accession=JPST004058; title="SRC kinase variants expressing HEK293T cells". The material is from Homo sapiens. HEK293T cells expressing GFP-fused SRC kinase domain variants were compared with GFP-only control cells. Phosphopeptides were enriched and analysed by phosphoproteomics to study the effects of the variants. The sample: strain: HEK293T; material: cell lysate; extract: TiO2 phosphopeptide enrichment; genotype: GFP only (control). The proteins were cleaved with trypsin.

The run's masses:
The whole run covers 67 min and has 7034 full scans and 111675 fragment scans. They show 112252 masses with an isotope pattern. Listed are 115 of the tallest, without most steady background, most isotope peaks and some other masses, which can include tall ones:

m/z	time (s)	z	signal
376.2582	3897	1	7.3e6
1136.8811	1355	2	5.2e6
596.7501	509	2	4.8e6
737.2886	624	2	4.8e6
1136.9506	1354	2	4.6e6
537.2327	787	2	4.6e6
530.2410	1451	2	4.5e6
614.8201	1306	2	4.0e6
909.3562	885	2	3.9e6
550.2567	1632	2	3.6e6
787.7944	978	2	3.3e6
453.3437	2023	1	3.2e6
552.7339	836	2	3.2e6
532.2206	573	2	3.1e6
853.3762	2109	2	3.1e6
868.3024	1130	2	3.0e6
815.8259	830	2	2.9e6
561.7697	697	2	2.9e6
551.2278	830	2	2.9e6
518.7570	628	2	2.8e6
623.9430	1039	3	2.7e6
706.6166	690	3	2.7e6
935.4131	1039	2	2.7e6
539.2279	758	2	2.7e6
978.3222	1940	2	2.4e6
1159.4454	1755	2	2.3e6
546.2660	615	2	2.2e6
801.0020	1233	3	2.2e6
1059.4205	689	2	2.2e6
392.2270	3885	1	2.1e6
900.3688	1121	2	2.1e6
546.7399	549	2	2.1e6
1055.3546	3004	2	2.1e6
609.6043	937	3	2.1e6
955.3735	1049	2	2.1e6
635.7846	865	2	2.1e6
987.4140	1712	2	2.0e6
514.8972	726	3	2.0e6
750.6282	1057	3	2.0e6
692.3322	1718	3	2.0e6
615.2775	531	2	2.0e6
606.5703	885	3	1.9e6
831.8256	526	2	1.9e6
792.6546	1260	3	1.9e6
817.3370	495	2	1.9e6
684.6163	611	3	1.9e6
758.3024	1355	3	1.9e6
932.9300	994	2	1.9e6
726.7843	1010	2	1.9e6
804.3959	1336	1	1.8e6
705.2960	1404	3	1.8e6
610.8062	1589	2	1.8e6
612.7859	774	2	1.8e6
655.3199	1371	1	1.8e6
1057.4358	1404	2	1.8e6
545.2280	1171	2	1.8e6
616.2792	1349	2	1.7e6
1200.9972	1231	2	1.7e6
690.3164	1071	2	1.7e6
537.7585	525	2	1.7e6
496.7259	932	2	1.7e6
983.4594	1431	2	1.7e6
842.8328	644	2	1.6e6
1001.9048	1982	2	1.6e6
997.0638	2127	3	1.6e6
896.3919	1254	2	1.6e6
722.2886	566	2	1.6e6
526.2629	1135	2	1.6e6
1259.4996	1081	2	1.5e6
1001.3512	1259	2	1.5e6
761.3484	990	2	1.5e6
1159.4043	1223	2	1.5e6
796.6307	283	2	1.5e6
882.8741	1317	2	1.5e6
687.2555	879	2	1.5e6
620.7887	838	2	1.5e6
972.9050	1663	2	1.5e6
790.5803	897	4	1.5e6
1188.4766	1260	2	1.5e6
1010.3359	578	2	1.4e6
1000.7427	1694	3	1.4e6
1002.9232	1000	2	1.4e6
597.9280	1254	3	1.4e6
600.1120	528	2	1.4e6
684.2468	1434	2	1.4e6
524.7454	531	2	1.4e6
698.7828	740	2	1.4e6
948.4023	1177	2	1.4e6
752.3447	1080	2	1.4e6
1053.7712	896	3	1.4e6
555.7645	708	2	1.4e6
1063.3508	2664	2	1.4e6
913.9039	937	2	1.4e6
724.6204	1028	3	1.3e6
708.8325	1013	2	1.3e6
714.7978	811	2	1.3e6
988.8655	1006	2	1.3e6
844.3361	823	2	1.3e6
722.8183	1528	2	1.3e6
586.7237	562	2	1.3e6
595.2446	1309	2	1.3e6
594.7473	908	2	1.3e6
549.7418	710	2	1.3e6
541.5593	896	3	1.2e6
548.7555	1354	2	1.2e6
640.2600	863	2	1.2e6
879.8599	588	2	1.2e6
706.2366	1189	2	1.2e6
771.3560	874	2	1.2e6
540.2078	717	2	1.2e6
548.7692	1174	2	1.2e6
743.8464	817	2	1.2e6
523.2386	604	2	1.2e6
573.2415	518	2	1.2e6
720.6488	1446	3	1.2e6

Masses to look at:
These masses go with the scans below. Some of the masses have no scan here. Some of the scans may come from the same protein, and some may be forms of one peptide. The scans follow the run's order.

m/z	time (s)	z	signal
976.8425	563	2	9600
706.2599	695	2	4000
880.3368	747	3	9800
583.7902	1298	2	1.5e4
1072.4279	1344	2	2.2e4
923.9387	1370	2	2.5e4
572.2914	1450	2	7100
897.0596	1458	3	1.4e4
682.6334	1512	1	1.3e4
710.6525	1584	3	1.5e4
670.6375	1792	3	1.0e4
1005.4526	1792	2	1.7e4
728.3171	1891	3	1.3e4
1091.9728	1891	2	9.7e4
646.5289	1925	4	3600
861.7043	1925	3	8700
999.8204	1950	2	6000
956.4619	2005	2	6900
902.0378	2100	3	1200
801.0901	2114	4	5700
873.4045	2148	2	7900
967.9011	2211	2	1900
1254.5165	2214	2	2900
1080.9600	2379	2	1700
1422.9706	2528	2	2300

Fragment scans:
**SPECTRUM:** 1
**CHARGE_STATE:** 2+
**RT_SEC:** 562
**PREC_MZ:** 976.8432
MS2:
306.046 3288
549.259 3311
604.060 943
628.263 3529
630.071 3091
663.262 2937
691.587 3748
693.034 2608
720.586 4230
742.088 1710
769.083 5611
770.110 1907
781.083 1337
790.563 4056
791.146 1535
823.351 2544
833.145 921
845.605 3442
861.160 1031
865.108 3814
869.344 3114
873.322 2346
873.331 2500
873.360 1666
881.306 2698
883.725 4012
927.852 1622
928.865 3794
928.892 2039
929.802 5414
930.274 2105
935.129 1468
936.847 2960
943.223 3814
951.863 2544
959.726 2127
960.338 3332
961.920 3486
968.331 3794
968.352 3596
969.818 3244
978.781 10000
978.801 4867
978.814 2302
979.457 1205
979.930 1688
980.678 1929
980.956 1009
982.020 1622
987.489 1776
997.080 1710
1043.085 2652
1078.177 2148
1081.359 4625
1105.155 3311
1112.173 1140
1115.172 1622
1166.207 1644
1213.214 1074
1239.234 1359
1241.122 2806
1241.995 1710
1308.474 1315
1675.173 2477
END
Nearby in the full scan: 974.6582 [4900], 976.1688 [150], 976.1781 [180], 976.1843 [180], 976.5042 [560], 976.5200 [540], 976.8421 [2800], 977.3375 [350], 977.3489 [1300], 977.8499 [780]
Proposed peptides: {"GPSQEEEDNHS(ph)DEEDR": "90%"}
Protein: Zinc finger CCCH domain-containing protein 18 (ZC3H18, Q86VM9)
Ion assignments:
- b6, 628.263
- y5, 663.262
- y7-H3PO4, 869.344
- p-H3PO4++, 927.852
- p-NH3++, 968.331
- b9-H2O, 968.352
- y8, 1081.359

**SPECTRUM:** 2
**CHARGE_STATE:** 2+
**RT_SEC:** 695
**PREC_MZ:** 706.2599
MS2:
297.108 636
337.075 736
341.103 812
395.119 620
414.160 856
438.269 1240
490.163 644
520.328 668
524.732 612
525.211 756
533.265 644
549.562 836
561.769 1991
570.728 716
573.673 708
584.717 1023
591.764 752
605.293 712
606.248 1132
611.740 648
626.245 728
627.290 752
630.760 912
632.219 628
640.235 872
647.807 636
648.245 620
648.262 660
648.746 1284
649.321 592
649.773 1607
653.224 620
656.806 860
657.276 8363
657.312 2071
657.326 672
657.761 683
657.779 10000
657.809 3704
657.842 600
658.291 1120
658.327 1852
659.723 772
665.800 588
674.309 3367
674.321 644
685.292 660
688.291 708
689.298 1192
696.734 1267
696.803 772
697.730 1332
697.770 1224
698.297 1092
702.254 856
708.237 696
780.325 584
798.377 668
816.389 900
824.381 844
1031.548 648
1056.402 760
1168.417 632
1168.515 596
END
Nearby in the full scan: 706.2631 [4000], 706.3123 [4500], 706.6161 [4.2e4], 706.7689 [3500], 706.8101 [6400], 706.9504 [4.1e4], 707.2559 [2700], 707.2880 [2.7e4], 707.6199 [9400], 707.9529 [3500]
Proposed peptides: {"DQDMYSDKS(ph)DK": "55%", "DQDMYS(ph)DKSDK": "35%"}
These differ only in where the modification sits.
Protein: Oxysterol-binding protein-related protein 8 (OSBPL8, Q9BZF1)
Ion assignments, taking the likeliest candidate:
- b4, 490.163
- y9++, 584.717
- y10-NH3++, 640.235
- y10++, 648.746
- b5, 653.224
- p-H3PO4++, 657.276
- y7-H3PO4, 824.381
- y9, 1168.417

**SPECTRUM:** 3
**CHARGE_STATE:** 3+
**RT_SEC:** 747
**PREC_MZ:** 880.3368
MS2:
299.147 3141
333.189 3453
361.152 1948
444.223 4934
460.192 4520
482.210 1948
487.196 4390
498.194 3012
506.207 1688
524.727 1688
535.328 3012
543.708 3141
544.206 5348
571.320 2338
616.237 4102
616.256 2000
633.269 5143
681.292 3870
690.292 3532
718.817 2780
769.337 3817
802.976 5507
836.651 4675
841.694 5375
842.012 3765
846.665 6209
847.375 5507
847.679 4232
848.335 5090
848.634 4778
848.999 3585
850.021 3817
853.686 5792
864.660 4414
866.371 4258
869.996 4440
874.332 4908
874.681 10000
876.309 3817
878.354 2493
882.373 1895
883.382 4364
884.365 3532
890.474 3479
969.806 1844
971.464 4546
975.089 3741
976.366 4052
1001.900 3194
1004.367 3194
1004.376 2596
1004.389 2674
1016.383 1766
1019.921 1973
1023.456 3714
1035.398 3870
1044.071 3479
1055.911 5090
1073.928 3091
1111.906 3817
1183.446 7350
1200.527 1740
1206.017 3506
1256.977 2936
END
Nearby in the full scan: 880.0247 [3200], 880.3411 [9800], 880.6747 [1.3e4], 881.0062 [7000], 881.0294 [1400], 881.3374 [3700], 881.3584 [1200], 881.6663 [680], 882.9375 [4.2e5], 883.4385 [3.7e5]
Proposed peptides: {"MAASGSQGPSC(cam)ESTSN(deam)GRHS(ph)AS(ph)SPK": "35%", "something unlisted": "65%"}
Protein: Helicase ARIP4 (RAD54L2, Q9Y4B4), if the peptide is right
Ion assignments:
- b4, 361.152
- b6-H2O, 487.196
- y4, 498.194
- y9++, 543.708
- b7-NH3, 616.237
- b7, 633.269
- b8, 690.292
- b9-H2O, 769.337
- y24+++, 836.651
- p-H3PO4+++, 847.679
- p-H2O+++, 874.332
- b11-H2O, 1016.383
- y22++, 1183.446

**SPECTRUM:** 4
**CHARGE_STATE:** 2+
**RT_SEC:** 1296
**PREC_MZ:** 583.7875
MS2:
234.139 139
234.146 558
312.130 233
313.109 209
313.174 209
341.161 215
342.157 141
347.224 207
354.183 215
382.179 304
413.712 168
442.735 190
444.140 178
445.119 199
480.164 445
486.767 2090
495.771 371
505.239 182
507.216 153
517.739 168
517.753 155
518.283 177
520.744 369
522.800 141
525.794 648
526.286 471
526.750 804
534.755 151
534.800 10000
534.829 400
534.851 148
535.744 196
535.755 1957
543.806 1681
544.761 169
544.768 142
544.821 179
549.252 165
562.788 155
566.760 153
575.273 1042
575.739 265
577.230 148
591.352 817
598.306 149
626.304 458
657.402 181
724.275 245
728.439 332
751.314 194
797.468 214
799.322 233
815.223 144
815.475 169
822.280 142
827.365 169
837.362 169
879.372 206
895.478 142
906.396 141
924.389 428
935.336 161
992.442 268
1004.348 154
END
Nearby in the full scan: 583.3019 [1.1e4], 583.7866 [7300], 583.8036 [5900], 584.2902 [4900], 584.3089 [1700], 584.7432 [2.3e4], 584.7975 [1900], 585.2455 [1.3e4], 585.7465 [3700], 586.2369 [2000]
Proposed peptides: {"RDS(ph)ALQQLR": "99%"}
Protein: Centrosomal protein of 85 kDa (CEP85, Q6P2H3)
Ion assignments:
- b5++, 312.130
- b3-H3PO4, 341.161
- p-H3PO4++, 534.800
- p-NH3++, 575.273
- y5, 657.402
- y6, 728.439
- b6, 751.314
- y7-H3PO4, 797.468
- b7, 879.372
- b8, 992.442

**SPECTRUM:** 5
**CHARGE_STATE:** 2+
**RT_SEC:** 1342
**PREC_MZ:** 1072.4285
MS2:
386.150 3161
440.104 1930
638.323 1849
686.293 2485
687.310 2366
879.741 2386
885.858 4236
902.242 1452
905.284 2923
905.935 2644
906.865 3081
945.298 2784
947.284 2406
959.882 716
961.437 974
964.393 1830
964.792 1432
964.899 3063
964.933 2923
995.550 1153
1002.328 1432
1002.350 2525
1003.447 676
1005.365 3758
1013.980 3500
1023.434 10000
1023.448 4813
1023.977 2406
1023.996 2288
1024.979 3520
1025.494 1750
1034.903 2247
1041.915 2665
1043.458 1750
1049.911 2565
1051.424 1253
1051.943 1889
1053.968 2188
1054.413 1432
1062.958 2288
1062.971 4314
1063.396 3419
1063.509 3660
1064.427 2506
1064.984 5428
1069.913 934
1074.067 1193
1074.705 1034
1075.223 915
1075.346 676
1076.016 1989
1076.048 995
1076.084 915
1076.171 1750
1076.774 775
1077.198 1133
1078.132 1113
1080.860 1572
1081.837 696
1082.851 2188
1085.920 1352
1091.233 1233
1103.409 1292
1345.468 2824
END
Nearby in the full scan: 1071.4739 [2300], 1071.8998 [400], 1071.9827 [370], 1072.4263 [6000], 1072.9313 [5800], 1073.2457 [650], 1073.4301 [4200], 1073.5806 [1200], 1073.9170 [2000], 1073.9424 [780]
Proposed peptides: unidentified

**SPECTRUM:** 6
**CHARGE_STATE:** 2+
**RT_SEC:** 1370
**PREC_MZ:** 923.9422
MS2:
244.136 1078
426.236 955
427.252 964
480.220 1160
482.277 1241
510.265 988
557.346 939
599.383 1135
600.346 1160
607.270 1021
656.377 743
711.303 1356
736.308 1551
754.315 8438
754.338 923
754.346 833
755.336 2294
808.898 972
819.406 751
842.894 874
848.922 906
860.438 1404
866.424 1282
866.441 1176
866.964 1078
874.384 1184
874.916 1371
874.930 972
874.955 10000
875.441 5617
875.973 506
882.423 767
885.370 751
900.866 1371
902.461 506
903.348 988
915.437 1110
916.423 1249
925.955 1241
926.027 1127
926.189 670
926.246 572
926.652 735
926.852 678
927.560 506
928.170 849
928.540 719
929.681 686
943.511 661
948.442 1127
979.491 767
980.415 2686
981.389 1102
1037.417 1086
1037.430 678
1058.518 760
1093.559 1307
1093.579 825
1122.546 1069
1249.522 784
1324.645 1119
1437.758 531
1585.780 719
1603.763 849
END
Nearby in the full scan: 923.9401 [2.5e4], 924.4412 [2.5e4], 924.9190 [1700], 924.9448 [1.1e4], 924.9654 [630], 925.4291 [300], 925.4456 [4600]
Proposed peptides: {"RSS(ph)ITEPEGPGGPNIQK": "50%", "RS(ph)SITEPEGPGGPNIQK": "30%", "RSSIT(ph)EPEGPGGPNIQK": "5%"}
These differ only in where the modification sits.
Protein: Apoptosis-stimulating of p53 protein 1 (PPP1R13B, Q96KQ4)
Ion assignments, taking the likeliest candidate:
- b2, 244.136
- b5-H2O, 607.270
- y6, 656.377
- b6-H2O, 736.308
- b6, 754.315
- p-H3PO4++, 874.955
- b8-H3PO4, 882.423
- p-NH3++, 915.437
- y10-NH3, 979.491
- b8, 980.415
- b9, 1037.430
- y11, 1093.559
- y15, 1603.763

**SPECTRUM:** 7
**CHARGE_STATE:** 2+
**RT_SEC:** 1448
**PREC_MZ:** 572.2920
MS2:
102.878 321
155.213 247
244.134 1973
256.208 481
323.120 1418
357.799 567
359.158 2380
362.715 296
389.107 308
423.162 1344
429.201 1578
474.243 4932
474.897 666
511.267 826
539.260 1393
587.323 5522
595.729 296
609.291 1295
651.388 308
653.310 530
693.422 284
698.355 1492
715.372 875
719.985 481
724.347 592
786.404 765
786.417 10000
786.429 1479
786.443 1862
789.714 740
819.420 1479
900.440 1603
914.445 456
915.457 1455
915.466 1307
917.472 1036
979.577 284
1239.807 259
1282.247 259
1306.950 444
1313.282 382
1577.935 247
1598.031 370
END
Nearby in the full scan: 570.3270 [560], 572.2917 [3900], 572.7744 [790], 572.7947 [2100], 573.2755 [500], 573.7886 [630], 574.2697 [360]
Proposed peptides: {"DIEAQIANNR": "99%"}
Protein: Zinc finger CCHC domain-containing protein 7 (ZCCHC7, Q8N3Z6)
Ion assignments:
- b4, 429.201
- y4, 474.243
- y5, 587.323
- b6-NH3, 653.310
- y6-NH3, 698.355
- y6, 715.372
- b7-NH3, 724.347
- y7, 786.417
- y8, 915.466

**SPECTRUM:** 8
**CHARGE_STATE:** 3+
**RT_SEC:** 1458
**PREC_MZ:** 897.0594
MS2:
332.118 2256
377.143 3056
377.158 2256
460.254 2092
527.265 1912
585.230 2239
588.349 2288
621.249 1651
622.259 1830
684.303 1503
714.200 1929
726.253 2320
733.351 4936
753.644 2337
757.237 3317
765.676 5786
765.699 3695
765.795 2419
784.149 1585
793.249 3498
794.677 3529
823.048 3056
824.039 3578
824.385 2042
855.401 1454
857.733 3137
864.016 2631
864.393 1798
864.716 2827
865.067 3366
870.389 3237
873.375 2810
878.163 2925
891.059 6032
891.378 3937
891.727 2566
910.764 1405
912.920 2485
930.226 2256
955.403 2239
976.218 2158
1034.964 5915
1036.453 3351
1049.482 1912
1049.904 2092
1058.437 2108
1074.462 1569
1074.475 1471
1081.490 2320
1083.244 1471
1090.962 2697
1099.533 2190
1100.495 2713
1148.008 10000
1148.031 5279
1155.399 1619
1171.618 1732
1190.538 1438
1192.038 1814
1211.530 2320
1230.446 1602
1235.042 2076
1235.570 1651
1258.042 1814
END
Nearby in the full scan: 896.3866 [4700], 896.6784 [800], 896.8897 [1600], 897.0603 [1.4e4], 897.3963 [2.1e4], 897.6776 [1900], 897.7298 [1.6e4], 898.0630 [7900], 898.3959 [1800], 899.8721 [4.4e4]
Proposed peptides: {"GYSSPEPDIQDSSGSEAQS(ph)VKPSTR": "75%", "GYSSPEPDIQDSSGS(ph)EAQSVKPSTR": "5%", "something unlisted": "20%"}
These differ only in where the modification sits.
Protein: Oxysterol-binding protein-related protein 8 (OSBPL8, Q9BZF1)
Ion assignments, taking the likeliest candidate:
- b4-H2O, 377.143
- y4, 460.254
- y9++, 527.265
- y5, 588.349
- b6, 621.249
- p-H3PO4+++, 864.393
- p-H2O+++, 891.059
- p-NH3+++, 891.378
- y19++, 1034.964
- b10, 1074.475
- y20-NH3++, 1090.962
- y21++, 1148.008
- y11-H3PO4, 1171.618
- y23++, 1235.042
- b24++, 1258.042

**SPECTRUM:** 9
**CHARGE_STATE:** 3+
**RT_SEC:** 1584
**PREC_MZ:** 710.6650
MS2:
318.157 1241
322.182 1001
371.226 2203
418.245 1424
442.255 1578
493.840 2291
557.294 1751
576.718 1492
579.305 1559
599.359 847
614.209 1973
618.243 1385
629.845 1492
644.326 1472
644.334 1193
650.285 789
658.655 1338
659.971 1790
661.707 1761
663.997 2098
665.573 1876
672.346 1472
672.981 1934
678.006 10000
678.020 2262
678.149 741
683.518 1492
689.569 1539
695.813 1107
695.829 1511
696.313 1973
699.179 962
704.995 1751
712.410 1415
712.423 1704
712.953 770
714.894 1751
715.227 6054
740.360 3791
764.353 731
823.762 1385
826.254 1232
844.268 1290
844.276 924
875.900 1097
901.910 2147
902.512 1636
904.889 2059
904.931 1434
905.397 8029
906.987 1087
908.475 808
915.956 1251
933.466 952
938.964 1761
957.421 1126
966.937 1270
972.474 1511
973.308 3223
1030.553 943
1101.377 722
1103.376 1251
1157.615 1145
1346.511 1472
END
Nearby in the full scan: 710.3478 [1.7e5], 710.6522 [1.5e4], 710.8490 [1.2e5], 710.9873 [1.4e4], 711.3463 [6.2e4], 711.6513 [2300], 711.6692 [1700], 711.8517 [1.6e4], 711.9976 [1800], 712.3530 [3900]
Proposed peptides: {"RPLEEDFRRS(ph)PTEDFR": "60%", "something unlisted": "40%"}
Protein: RNA-binding protein 12B (RBM12B, Q8IXT5), if the peptide is right
Ion assignments:
- y2, 322.182
- y5-NH3, 650.285
- p-H3PO4+++, 678.006
- y10++, 695.813
- p-NH3+++, 704.995
- b6, 740.360
- y6, 764.353
- b14++, 904.889

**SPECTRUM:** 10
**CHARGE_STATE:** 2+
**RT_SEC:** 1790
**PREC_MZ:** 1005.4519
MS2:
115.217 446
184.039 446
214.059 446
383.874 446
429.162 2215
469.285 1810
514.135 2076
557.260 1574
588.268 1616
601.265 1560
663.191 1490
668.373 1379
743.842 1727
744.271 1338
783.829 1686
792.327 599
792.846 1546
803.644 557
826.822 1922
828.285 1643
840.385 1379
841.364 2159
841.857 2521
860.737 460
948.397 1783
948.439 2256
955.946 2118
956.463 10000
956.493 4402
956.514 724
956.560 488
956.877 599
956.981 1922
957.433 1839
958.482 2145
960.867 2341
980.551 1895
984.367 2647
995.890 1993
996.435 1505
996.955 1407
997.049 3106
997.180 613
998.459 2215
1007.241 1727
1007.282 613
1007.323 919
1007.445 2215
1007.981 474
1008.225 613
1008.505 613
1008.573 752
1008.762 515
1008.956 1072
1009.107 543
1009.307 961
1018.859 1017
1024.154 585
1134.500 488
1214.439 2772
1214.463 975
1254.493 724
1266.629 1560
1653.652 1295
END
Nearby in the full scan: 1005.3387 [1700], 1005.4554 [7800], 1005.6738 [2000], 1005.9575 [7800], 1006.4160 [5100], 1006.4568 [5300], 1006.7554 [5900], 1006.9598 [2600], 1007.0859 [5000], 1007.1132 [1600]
Proposed peptides: {"DLVVPGSKPSGNDS(ph)C(cam)ELR": "90%"}
Protein: Dual specificity protein kinase TTK (TTK, P33981)
Ion assignments:
- b7, 668.373
- y5, 744.271
- y14-NH3++, 783.829
- y14++, 792.327
- y15++, 841.857
- p-H3PO4++, 956.463
- b10, 980.551
- p-H2O++, 996.435
- p-NH3++, 996.955
- y10, 1214.439
- b13, 1266.629

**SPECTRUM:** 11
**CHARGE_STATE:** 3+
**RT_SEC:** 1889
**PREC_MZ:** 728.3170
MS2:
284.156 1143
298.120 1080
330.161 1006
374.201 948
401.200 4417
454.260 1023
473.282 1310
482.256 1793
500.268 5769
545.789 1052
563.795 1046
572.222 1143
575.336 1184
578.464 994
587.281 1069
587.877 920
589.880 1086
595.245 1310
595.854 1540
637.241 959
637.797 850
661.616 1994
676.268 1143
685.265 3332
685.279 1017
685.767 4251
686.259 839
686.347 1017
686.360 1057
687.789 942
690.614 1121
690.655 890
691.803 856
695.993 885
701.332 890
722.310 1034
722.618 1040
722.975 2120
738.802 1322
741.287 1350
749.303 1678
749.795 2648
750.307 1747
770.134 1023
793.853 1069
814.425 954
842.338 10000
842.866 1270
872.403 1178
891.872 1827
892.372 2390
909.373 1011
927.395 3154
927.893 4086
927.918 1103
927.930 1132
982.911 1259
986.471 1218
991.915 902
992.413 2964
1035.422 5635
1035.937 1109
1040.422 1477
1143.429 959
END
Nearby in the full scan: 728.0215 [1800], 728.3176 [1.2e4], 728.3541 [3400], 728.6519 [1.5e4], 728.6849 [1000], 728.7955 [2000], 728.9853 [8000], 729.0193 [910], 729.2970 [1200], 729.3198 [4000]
Proposed peptides: {"LSEAVWQPEEHY(ph)SSSPEK": "85%", "something unlisted": "15%"}
Protein: DmX-like protein 1 (DMXL1, Q9Y485)
Ion assignments:
- b3, 330.161
- b4, 401.200
- b5-H2O, 482.256
- b5, 500.268
- y9++, 572.222
- y11-H2O++, 676.268
- y11++, 685.265
- y11++ isotope, 685.767
- b6, 686.347
- p-H2O+++, 722.310
- y12++, 749.303
- b7, 814.425
- y13++, 842.338
- y14++, 891.872
- y14++ isotope, 892.372
- y15++, 927.395
- y15++ isotope, 927.893
- y16-H2O++, 982.911
- y16++, 991.915
- y17++, 1035.422
- y9, 1143.429

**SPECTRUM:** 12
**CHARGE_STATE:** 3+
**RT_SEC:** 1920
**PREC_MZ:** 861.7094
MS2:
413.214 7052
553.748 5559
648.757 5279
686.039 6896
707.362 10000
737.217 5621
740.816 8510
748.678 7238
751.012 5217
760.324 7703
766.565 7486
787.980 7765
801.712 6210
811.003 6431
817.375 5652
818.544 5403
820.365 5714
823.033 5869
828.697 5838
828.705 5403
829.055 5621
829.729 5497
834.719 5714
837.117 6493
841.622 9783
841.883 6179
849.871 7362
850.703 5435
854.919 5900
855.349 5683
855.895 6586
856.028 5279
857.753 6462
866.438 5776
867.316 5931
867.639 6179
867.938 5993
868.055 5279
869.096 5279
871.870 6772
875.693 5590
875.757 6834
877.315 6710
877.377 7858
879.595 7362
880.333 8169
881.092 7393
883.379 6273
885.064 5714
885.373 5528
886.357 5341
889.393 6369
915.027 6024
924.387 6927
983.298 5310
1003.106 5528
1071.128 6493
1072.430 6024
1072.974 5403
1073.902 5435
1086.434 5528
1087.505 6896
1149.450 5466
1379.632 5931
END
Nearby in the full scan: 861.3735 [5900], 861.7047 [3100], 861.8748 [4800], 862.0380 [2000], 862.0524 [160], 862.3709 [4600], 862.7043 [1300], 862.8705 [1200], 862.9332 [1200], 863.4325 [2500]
Proposed peptides: {"RHQDGLPYIDDS(ph)PSSS(ph)PHLSSK": "25%", "RHQDGLPYIDDS(ph)PSSSPHLS(ph)SK": "5%", "RHQDGLPYIDDS(ph)PSSSPHLSS(ph)K": "5%", "something unlisted": "65%"}
These differ only in where the modification sits.
Protein: Breakpoint cluster region protein (BCR, P11274), if the peptide is right
Ion assignments, taking the likeliest candidate:
- y10++, 553.748
- b6, 707.362
- y7-H2O, 817.375
- p-H3PO4+++, 829.055
- p-NH3+++, 856.028
- y19-H2O++, 1072.430
- b12-H3PO4, 1379.632

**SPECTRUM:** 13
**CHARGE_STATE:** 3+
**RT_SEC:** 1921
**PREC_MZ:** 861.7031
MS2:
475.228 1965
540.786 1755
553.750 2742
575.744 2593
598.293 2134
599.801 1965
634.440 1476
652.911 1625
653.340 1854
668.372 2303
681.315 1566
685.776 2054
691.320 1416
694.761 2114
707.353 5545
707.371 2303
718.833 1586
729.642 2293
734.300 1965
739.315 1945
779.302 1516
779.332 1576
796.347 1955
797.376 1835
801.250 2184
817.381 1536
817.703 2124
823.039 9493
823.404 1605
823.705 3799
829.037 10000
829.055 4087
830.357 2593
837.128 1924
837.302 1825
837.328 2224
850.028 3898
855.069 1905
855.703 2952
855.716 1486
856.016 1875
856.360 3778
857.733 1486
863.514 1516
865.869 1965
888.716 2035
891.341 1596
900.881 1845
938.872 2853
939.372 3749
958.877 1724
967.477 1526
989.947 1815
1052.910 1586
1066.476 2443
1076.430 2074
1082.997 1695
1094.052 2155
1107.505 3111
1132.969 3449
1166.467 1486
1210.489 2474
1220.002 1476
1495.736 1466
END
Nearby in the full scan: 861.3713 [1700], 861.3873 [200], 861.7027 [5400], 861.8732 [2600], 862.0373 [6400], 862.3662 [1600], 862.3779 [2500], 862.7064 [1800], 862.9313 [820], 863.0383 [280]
Proposed peptides: {"RHQDGLPYIDDS(ph)PSSS(ph)PHLSSK": "50%", "RHQDGLPYIDDS(ph)PSS(ph)SPHLSSK": "15%", "RHQDGLPYIDDS(ph)PS(ph)SSPHLSSK": "15%", "something unlisted": "20%"}
These differ only in where the modification sits.
Protein: Breakpoint cluster region protein (BCR, P11274)
Ion assignments, taking the likeliest candidate:
- b8-H2O++, 475.228
- b9++, 540.786
- y10++, 553.750
- b10++, 598.293
- y6, 668.372
- y12++, 694.761
- b6, 707.353
- b12++, 739.315
- b13-NH3++, 779.332
- p-H3PO4+++, 829.037
- p-H2O+++, 855.703
- p-NH3+++, 856.016
- b15-H2O++, 865.869
- y16++, 938.872
- y16++ isotope, 939.372
- b8, 967.477
- b19-H3PO4++, 1082.997
- b20-H2O++, 1166.467
- b21-NH3++, 1210.489

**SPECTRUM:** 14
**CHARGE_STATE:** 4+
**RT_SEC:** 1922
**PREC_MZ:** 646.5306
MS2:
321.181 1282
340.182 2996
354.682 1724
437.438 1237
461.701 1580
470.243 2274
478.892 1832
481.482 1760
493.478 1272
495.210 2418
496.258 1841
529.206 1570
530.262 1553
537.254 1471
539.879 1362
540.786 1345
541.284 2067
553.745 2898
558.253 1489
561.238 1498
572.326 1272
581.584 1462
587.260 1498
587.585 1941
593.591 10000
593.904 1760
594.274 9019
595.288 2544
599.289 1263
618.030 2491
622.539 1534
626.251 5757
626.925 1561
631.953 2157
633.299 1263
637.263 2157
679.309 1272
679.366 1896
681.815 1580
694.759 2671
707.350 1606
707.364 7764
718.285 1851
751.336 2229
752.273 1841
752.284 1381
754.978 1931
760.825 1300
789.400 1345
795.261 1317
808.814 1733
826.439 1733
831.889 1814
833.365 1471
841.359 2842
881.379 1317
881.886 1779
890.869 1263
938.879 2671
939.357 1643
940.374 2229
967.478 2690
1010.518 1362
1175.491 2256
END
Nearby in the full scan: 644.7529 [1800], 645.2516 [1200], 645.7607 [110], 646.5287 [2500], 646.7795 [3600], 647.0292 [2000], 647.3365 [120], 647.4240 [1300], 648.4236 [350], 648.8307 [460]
Proposed peptides: {"RHQDGLPYIDDS(ph)PSSS(ph)PHLSSK": "65%", "RHQDGLPYIDDS(ph)PSS(ph)SPHLSSK": "10%", "RHQDGLPYIDDS(ph)PS(ph)SSPHLSSK": "5%", "something unlisted": "20%"}
These differ only in where the modification sits.
Protein: Breakpoint cluster region protein (BCR, P11274), if the peptide is right
Ion assignments, taking the likeliest candidate:
- y3, 321.181
- y8++, 461.701
- b4, 537.254
- b9++, 540.786
- y10++, 553.745
- y15+++, 593.904
- b5, 594.274
- y16+++, 626.251
- a6, 679.366
- y12++, 694.759
- b6, 707.364
- y13++, 752.273
- b19+++, 754.978
- y14++, 808.814
- y15-H3PO4++, 841.359
- y16++, 938.879
- b8, 967.478
- b20++, 1175.491

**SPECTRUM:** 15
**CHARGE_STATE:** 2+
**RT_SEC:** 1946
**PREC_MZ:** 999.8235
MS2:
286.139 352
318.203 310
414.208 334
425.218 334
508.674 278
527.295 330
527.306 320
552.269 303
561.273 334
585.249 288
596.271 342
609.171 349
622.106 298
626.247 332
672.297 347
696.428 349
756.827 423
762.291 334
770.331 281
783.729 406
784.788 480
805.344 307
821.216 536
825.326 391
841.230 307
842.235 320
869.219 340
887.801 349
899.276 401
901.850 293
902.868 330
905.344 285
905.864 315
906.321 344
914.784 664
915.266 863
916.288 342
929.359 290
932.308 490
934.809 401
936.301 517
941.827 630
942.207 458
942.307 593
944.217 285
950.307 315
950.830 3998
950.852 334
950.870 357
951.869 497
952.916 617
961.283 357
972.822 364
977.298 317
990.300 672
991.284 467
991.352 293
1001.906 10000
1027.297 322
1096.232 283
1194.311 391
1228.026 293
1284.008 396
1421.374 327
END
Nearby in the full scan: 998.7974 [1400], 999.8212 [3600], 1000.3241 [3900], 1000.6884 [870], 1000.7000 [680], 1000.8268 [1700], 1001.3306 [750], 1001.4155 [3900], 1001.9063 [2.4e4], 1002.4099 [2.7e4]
Proposed peptides: {"GLFQDEDS(ph)C(cam)S(ph)DC(cam)SYR": "90%"}
Protein: SHC SH2 domain-binding protein 1 (SHCBP1, Q8NEM2)
Ion assignments:
- y3, 425.218
- b5, 561.273
- y4, 585.249
- b6-H2O, 672.297
- b7, 805.344
- y12++, 841.230
- y13++, 914.784
- p-H3PO4++, 950.830
- y7, 1027.297
- y8, 1194.311
- y10-NH3, 1421.374

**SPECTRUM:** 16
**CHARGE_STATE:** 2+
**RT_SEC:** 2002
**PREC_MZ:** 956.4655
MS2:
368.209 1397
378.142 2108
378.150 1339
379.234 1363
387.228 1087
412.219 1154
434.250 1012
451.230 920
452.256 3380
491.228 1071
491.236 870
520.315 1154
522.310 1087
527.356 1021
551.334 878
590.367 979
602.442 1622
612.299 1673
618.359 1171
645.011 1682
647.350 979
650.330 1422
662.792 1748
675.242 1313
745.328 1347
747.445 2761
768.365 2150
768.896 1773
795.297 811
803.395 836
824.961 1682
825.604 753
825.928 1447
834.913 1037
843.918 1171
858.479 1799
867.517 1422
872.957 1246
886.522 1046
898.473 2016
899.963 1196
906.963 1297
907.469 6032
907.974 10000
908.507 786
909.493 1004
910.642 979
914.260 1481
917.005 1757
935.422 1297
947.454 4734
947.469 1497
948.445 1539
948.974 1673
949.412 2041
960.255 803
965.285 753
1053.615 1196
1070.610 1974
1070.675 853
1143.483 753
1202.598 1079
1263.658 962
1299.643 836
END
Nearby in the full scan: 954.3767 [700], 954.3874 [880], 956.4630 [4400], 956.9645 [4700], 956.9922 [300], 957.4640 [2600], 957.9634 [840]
Proposed peptides: {"S(ph)PLLAGGS(ph)PPQPVVPAHK": "90%"}
Protein: Nucleoporin NUP35 (NUP35, Q8NFH5)
Ion assignments:
- b3, 378.142
- y4-H2O, 434.250
- y4, 452.256
- b4, 491.228
- y5, 551.334
- internal PPQPVV, 618.359
- b8-H3PO4, 745.328
- y7, 747.445
- y8-NH3, 858.479
- y17++, 872.957
- p-H3PO4++, 907.469
- p-H3PO4++ isotope, 907.974
- p-H2O++, 947.454

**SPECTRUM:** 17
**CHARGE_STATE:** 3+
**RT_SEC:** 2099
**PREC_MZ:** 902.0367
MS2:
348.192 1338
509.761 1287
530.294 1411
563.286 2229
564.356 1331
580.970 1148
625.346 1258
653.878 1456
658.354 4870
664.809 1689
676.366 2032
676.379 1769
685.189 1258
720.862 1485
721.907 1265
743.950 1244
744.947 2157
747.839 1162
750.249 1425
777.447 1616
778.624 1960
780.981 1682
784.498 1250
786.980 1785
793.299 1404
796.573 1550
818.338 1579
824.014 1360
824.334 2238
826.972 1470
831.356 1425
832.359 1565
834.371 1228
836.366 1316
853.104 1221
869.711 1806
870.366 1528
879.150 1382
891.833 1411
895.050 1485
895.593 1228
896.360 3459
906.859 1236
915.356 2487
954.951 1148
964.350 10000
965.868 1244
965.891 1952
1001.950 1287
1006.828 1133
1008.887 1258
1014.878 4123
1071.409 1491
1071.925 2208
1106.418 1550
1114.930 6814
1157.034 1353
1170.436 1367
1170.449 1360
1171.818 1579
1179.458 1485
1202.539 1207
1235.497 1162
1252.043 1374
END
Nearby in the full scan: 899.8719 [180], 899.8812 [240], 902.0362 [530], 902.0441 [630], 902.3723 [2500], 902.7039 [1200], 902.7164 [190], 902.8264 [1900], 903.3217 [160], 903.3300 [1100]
Proposed peptides: {"AYLQSITPQGYS(ph)DSEERES(ph)MPR": "30%", "AYLQSITPQGYSDS(ph)EERES(ph)MPR": "25%", "AYLQSITPQGYS(ph)DS(ph)EERESMPR": "15%", "AYLQSITPQGY(ph)SDSEERES(ph)MPR": "10%", "something unlisted": "20%"}
These differ only in where the modification sits.
Protein: Zinc finger E-box-binding homeobox 2 (ZEB2, O60315), if the peptide is right
Ion assignments, taking the likeliest candidate:
- b3, 348.192
- b5, 563.286
- b6-H2O, 658.354
- b6, 676.366
- p-NH3+++, 896.360
- y15-H3PO4++, 915.356
- y15++, 964.350
- y16-H3PO4++, 965.891
- y16++, 1014.878
- y17++, 1071.409
- y18-NH3++, 1106.418
- y18++, 1114.930
- y19-NH3++, 1170.449
- y20++, 1235.497

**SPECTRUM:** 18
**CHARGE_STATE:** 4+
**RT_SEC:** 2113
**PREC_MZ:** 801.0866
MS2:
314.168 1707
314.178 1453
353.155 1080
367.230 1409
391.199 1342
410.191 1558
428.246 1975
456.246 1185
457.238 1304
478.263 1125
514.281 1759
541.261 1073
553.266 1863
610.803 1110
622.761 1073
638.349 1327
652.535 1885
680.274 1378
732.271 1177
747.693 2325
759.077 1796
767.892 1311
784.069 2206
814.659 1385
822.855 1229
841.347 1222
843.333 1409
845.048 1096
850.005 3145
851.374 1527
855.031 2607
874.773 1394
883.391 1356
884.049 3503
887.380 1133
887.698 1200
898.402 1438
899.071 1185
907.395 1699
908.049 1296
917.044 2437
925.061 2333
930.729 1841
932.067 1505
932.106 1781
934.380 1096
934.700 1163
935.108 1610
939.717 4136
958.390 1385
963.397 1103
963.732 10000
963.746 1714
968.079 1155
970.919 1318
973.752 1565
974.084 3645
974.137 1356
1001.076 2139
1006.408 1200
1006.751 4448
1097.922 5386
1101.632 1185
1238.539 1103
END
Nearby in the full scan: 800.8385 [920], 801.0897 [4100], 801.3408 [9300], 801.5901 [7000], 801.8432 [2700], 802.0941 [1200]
Proposed peptides: {"ALEAAS(ph)LSQHPPSLC(cam)IS(ph)DSEEEEEERK": "15%", "ALEAAS(ph)LSQHPPS(ph)LC(cam)ISDSEEEEEERK": "10%", "ALEAASLS(ph)QHPPSLC(cam)IS(ph)DSEEEEEERK": "5%", "ALEAASLSQHPPS(ph)LC(cam)IS(ph)DSEEEEEERK": "5%", "something unlisted": "65%"}
These differ only in where the modification sits.
Protein: Ribosomal RNA-processing protein 8 (RRP8, O43159), if the peptide is right
Ion assignments, taking the likeliest candidate:
- b3, 314.168
- y6++, 410.191
- b5, 456.246
- b7-H3PO4, 638.349
- y23+++, 939.717
- y24+++, 963.397
- y25+++, 1006.408

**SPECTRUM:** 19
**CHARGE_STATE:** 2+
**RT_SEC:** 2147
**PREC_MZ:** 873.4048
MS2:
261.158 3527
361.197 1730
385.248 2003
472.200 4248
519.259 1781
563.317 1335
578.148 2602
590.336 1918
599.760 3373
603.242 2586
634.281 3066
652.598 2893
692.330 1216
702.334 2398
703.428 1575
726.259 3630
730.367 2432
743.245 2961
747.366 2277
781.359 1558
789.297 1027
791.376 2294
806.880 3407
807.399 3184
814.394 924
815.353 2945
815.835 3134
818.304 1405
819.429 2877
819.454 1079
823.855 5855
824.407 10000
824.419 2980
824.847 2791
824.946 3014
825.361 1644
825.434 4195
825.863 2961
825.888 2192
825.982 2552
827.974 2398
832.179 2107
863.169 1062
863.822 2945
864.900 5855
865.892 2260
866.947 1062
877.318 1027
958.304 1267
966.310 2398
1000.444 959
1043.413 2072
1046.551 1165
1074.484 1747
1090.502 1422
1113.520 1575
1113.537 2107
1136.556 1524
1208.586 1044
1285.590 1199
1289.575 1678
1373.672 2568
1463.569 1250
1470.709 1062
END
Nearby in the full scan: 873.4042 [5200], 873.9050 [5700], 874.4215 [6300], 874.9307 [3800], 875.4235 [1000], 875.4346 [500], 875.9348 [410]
Proposed peptides: {"FKNEDLT(ph)DELSLNK": "85%", "something unlisted": "15%"}
Protein: Dual specificity protein kinase TTK (TTK, P33981)
Ion assignments:
- y2, 261.158
- b4, 519.259
- b5, 634.281
- b6, 747.366
- p-H3PO4++, 824.419
- p-NH3++, 864.900
- b8, 1043.413
- b9-H3PO4, 1074.484

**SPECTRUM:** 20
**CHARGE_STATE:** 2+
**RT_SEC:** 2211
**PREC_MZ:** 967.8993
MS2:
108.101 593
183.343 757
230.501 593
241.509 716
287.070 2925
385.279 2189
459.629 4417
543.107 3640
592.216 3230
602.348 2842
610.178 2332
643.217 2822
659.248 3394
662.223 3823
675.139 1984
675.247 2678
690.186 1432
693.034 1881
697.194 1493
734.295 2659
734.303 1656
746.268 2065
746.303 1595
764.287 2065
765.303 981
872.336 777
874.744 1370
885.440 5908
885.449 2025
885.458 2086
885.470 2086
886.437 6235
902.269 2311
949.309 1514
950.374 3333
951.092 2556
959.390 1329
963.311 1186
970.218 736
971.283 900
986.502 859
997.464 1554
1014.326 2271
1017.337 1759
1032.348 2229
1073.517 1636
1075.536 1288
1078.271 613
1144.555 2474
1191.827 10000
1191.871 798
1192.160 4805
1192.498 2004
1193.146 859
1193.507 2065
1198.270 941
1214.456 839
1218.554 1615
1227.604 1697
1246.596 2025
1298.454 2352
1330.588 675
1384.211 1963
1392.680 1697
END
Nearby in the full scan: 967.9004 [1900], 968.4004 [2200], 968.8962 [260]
Proposed peptides: {"S(ph)MDEFTASTPADLGEAGR": "90%"}
Protein: Wings apart-like protein homolog (WAPL, Q7Z5K2)
Ion assignments:
- b4, 543.107
- b5-H3PO4, 592.216
- b5, 690.186
- b7-H3PO4, 764.287
- y9, 885.440
- b8, 949.309
- p-NH3++, 959.390
- y10, 986.502
- b9-H2O, 1032.348
- y11, 1073.517
- y12, 1144.555
- y13-H2O, 1227.604
- y14, 1392.680

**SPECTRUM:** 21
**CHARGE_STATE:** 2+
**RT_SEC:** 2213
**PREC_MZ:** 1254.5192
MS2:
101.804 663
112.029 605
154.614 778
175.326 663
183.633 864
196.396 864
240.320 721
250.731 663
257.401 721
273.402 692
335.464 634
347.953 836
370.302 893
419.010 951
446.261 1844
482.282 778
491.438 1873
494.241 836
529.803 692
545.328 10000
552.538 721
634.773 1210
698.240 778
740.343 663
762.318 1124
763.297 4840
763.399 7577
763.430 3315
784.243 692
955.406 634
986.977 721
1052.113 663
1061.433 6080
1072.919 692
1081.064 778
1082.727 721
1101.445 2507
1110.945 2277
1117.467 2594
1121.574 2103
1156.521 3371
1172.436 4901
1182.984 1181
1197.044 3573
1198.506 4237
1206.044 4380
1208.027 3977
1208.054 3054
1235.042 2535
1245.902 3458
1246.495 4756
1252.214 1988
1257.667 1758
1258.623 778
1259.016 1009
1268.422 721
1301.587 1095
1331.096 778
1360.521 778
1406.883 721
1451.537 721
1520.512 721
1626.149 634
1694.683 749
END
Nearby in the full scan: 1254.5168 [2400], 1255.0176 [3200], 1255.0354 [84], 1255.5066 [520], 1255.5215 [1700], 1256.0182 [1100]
Proposed peptides: {"SSLSNC(cam)NSDS(ph)EQENISMVEGLK": "25%", "S(ph)SLSNC(cam)NSDSEQENISMVEGLK": "20%", "SSLSNC(cam)NS(ph)DSEQENISMVEGLK": "10%", "something unlisted": "45%"}
These differ only in where the modification sits.
Protein: SHC SH2 domain-binding protein 1 (SHCBP1, Q8NEM2), if the peptide is right
Ion assignments, taking the likeliest candidate:
- y4, 446.261
- y5, 545.328
- b7, 763.297
- y7, 763.399
- y19++, 1110.945

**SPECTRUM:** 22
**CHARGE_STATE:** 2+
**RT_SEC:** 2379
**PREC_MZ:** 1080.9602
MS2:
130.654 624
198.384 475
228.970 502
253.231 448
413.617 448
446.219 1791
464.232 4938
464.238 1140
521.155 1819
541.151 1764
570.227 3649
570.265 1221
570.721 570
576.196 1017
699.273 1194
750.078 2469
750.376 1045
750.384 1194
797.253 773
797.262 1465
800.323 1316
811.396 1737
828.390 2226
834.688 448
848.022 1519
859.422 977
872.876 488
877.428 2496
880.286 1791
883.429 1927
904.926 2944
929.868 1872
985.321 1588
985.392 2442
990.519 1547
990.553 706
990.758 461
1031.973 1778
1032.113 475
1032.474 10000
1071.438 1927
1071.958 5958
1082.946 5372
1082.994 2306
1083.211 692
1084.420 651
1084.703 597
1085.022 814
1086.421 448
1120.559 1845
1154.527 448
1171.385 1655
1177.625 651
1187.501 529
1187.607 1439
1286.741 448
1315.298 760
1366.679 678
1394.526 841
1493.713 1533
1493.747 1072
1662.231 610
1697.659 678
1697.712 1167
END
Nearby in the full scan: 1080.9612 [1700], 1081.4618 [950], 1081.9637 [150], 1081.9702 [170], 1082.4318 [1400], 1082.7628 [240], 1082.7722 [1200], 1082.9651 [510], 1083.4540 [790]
Proposed peptides: {"S(ph)GEWQETSGEIQWVSTEK": "90%"}
Protein: Wings apart-like protein homolog (WAPL, Q7Z5K2)
Ion assignments:
- y4-H2O, 446.219
- y4, 464.238
- b5-H3PO4, 570.227
- b6-H3PO4, 699.273
- b6, 797.253
- b7-H3PO4, 800.323
- y14++, 811.396
- y7-H2O, 859.422
- y7, 877.428
- b7-H2O, 880.286
- b8, 985.321
- y8, 990.519
- p-H3PO4++, 1031.973
- p-H2O++, 1071.958
- b10, 1171.385
- b12-H2O, 1394.526
- y13, 1493.713
- b14, 1697.659

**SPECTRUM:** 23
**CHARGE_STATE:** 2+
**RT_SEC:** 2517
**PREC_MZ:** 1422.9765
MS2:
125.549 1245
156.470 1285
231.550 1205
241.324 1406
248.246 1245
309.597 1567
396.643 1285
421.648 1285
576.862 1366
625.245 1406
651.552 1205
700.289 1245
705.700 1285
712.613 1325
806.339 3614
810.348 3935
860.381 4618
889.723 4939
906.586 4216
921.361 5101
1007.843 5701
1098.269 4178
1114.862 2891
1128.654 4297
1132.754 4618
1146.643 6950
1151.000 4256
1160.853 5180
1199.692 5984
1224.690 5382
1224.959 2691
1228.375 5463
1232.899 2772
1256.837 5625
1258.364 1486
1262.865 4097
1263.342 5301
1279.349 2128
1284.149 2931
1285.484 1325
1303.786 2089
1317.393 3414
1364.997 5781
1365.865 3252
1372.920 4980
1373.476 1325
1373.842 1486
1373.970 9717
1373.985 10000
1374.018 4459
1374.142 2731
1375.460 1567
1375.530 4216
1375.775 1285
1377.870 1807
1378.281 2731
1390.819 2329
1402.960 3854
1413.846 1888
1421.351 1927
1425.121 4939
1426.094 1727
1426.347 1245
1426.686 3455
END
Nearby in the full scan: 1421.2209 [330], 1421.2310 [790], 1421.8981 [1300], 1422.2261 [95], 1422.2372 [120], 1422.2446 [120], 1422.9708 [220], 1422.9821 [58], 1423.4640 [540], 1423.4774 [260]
Proposed peptides: {"YFGFDDLS(ph)ES(ph)EDDEDDDC(cam)QVER": "60%", "something unlisted": "40%"}
Protein: Wings apart-like protein homolog (WAPL, Q7Z5K2), if the peptide is right
Ion assignments:
- y6, 806.339
- y7, 921.361
- p-H3PO4++, 1373.985

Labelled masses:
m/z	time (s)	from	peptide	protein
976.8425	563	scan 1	GPSQEEEDNHS(ph)DEEDR	ZC3H18
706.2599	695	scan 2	DQDMYSDKS(ph)DK (site uncertain)	OSBPL8
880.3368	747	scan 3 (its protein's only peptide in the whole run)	MAASGSQGPSC(cam)ESTSN(deam)GRHS(ph)AS(ph)SPK (only a guess)	RAD54L2, if the peptide is right (rests on one peptide)
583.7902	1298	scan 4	RDS(ph)ALQQLR	CEP85
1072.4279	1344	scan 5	unknown	-
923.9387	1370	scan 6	RSS(ph)ITEPEGPGGPNIQK (site uncertain)	PPP1R13B
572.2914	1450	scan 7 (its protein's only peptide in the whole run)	DIEAQIANNR	ZCCHC7 (rests on one peptide)
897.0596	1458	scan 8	GYSSPEPDIQDSSGSEAQS(ph)VKPSTR (site uncertain)	OSBPL8
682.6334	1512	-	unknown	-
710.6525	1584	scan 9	RPLEEDFRRS(ph)PTEDFR (uncertain)	RBM12B, if the peptide is right
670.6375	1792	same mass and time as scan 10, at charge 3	DLVVPGSKPSGNDS(ph)C(cam)ELR	TTK
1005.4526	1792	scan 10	DLVVPGSKPSGNDS(ph)C(cam)ELR	TTK
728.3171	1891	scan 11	LSEAVWQPEEHY(ph)SSSPEK	DMXL1
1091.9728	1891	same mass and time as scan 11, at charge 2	LSEAVWQPEEHY(ph)SSSPEK	DMXL1
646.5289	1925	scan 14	RHQDGLPYIDDS(ph)PSSS(ph)PHLSSK (uncertain)	BCR, if the peptide is right
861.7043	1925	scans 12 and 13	RHQDGLPYIDDS(ph)PSSS(ph)PHLSSK (site uncertain)	BCR
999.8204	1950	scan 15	GLFQDEDS(ph)C(cam)S(ph)DC(cam)SYR	SHCBP1
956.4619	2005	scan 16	S(ph)PLLAGGS(ph)PPQPVVPAHK	NUP35
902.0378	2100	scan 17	AYLQSITPQGYS(ph)DSEERES(ph)MPR (only a guess)	ZEB2, if the peptide is right
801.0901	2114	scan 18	ALEAAS(ph)LSQHPPSLC(cam)IS(ph)DSEEEEEERK (only a guess)	RRP8, if the peptide is right
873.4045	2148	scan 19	FKNEDLT(ph)DELSLNK	TTK
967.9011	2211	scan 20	S(ph)MDEFTASTPADLGEAGR	WAPL
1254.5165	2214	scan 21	SSLSNC(cam)NSDS(ph)EQENISMVEGLK (only a guess)	SHCBP1, if the peptide is right
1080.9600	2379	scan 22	S(ph)GEWQETSGEIQWVSTEK	WAPL
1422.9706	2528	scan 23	YFGFDDLS(ph)ES(ph)EDDEDDDC(cam)QVER (uncertain)	WAPL, if the peptide is right

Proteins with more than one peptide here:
- Scans 2 and 8: 2 peptides of Oxysterol-binding protein-related protein 8 (OSBPL8, Q9BZF1). These scans cover residues 323-333 and 796-820 of its 889 residues.
- Scans 10 and 19: 2 peptides of Dual specificity protein kinase TTK (TTK, P33981). These scans cover residues 27-40 and 308-325 of its 857 residues.
- Scans 20 and 22: 2 peptides of Wings apart-like protein homolog (WAPL, Q7Z5K2). These scans cover residues 380-397 and 1069-1086 of its 1190 residues. Scan 23 may belong here too.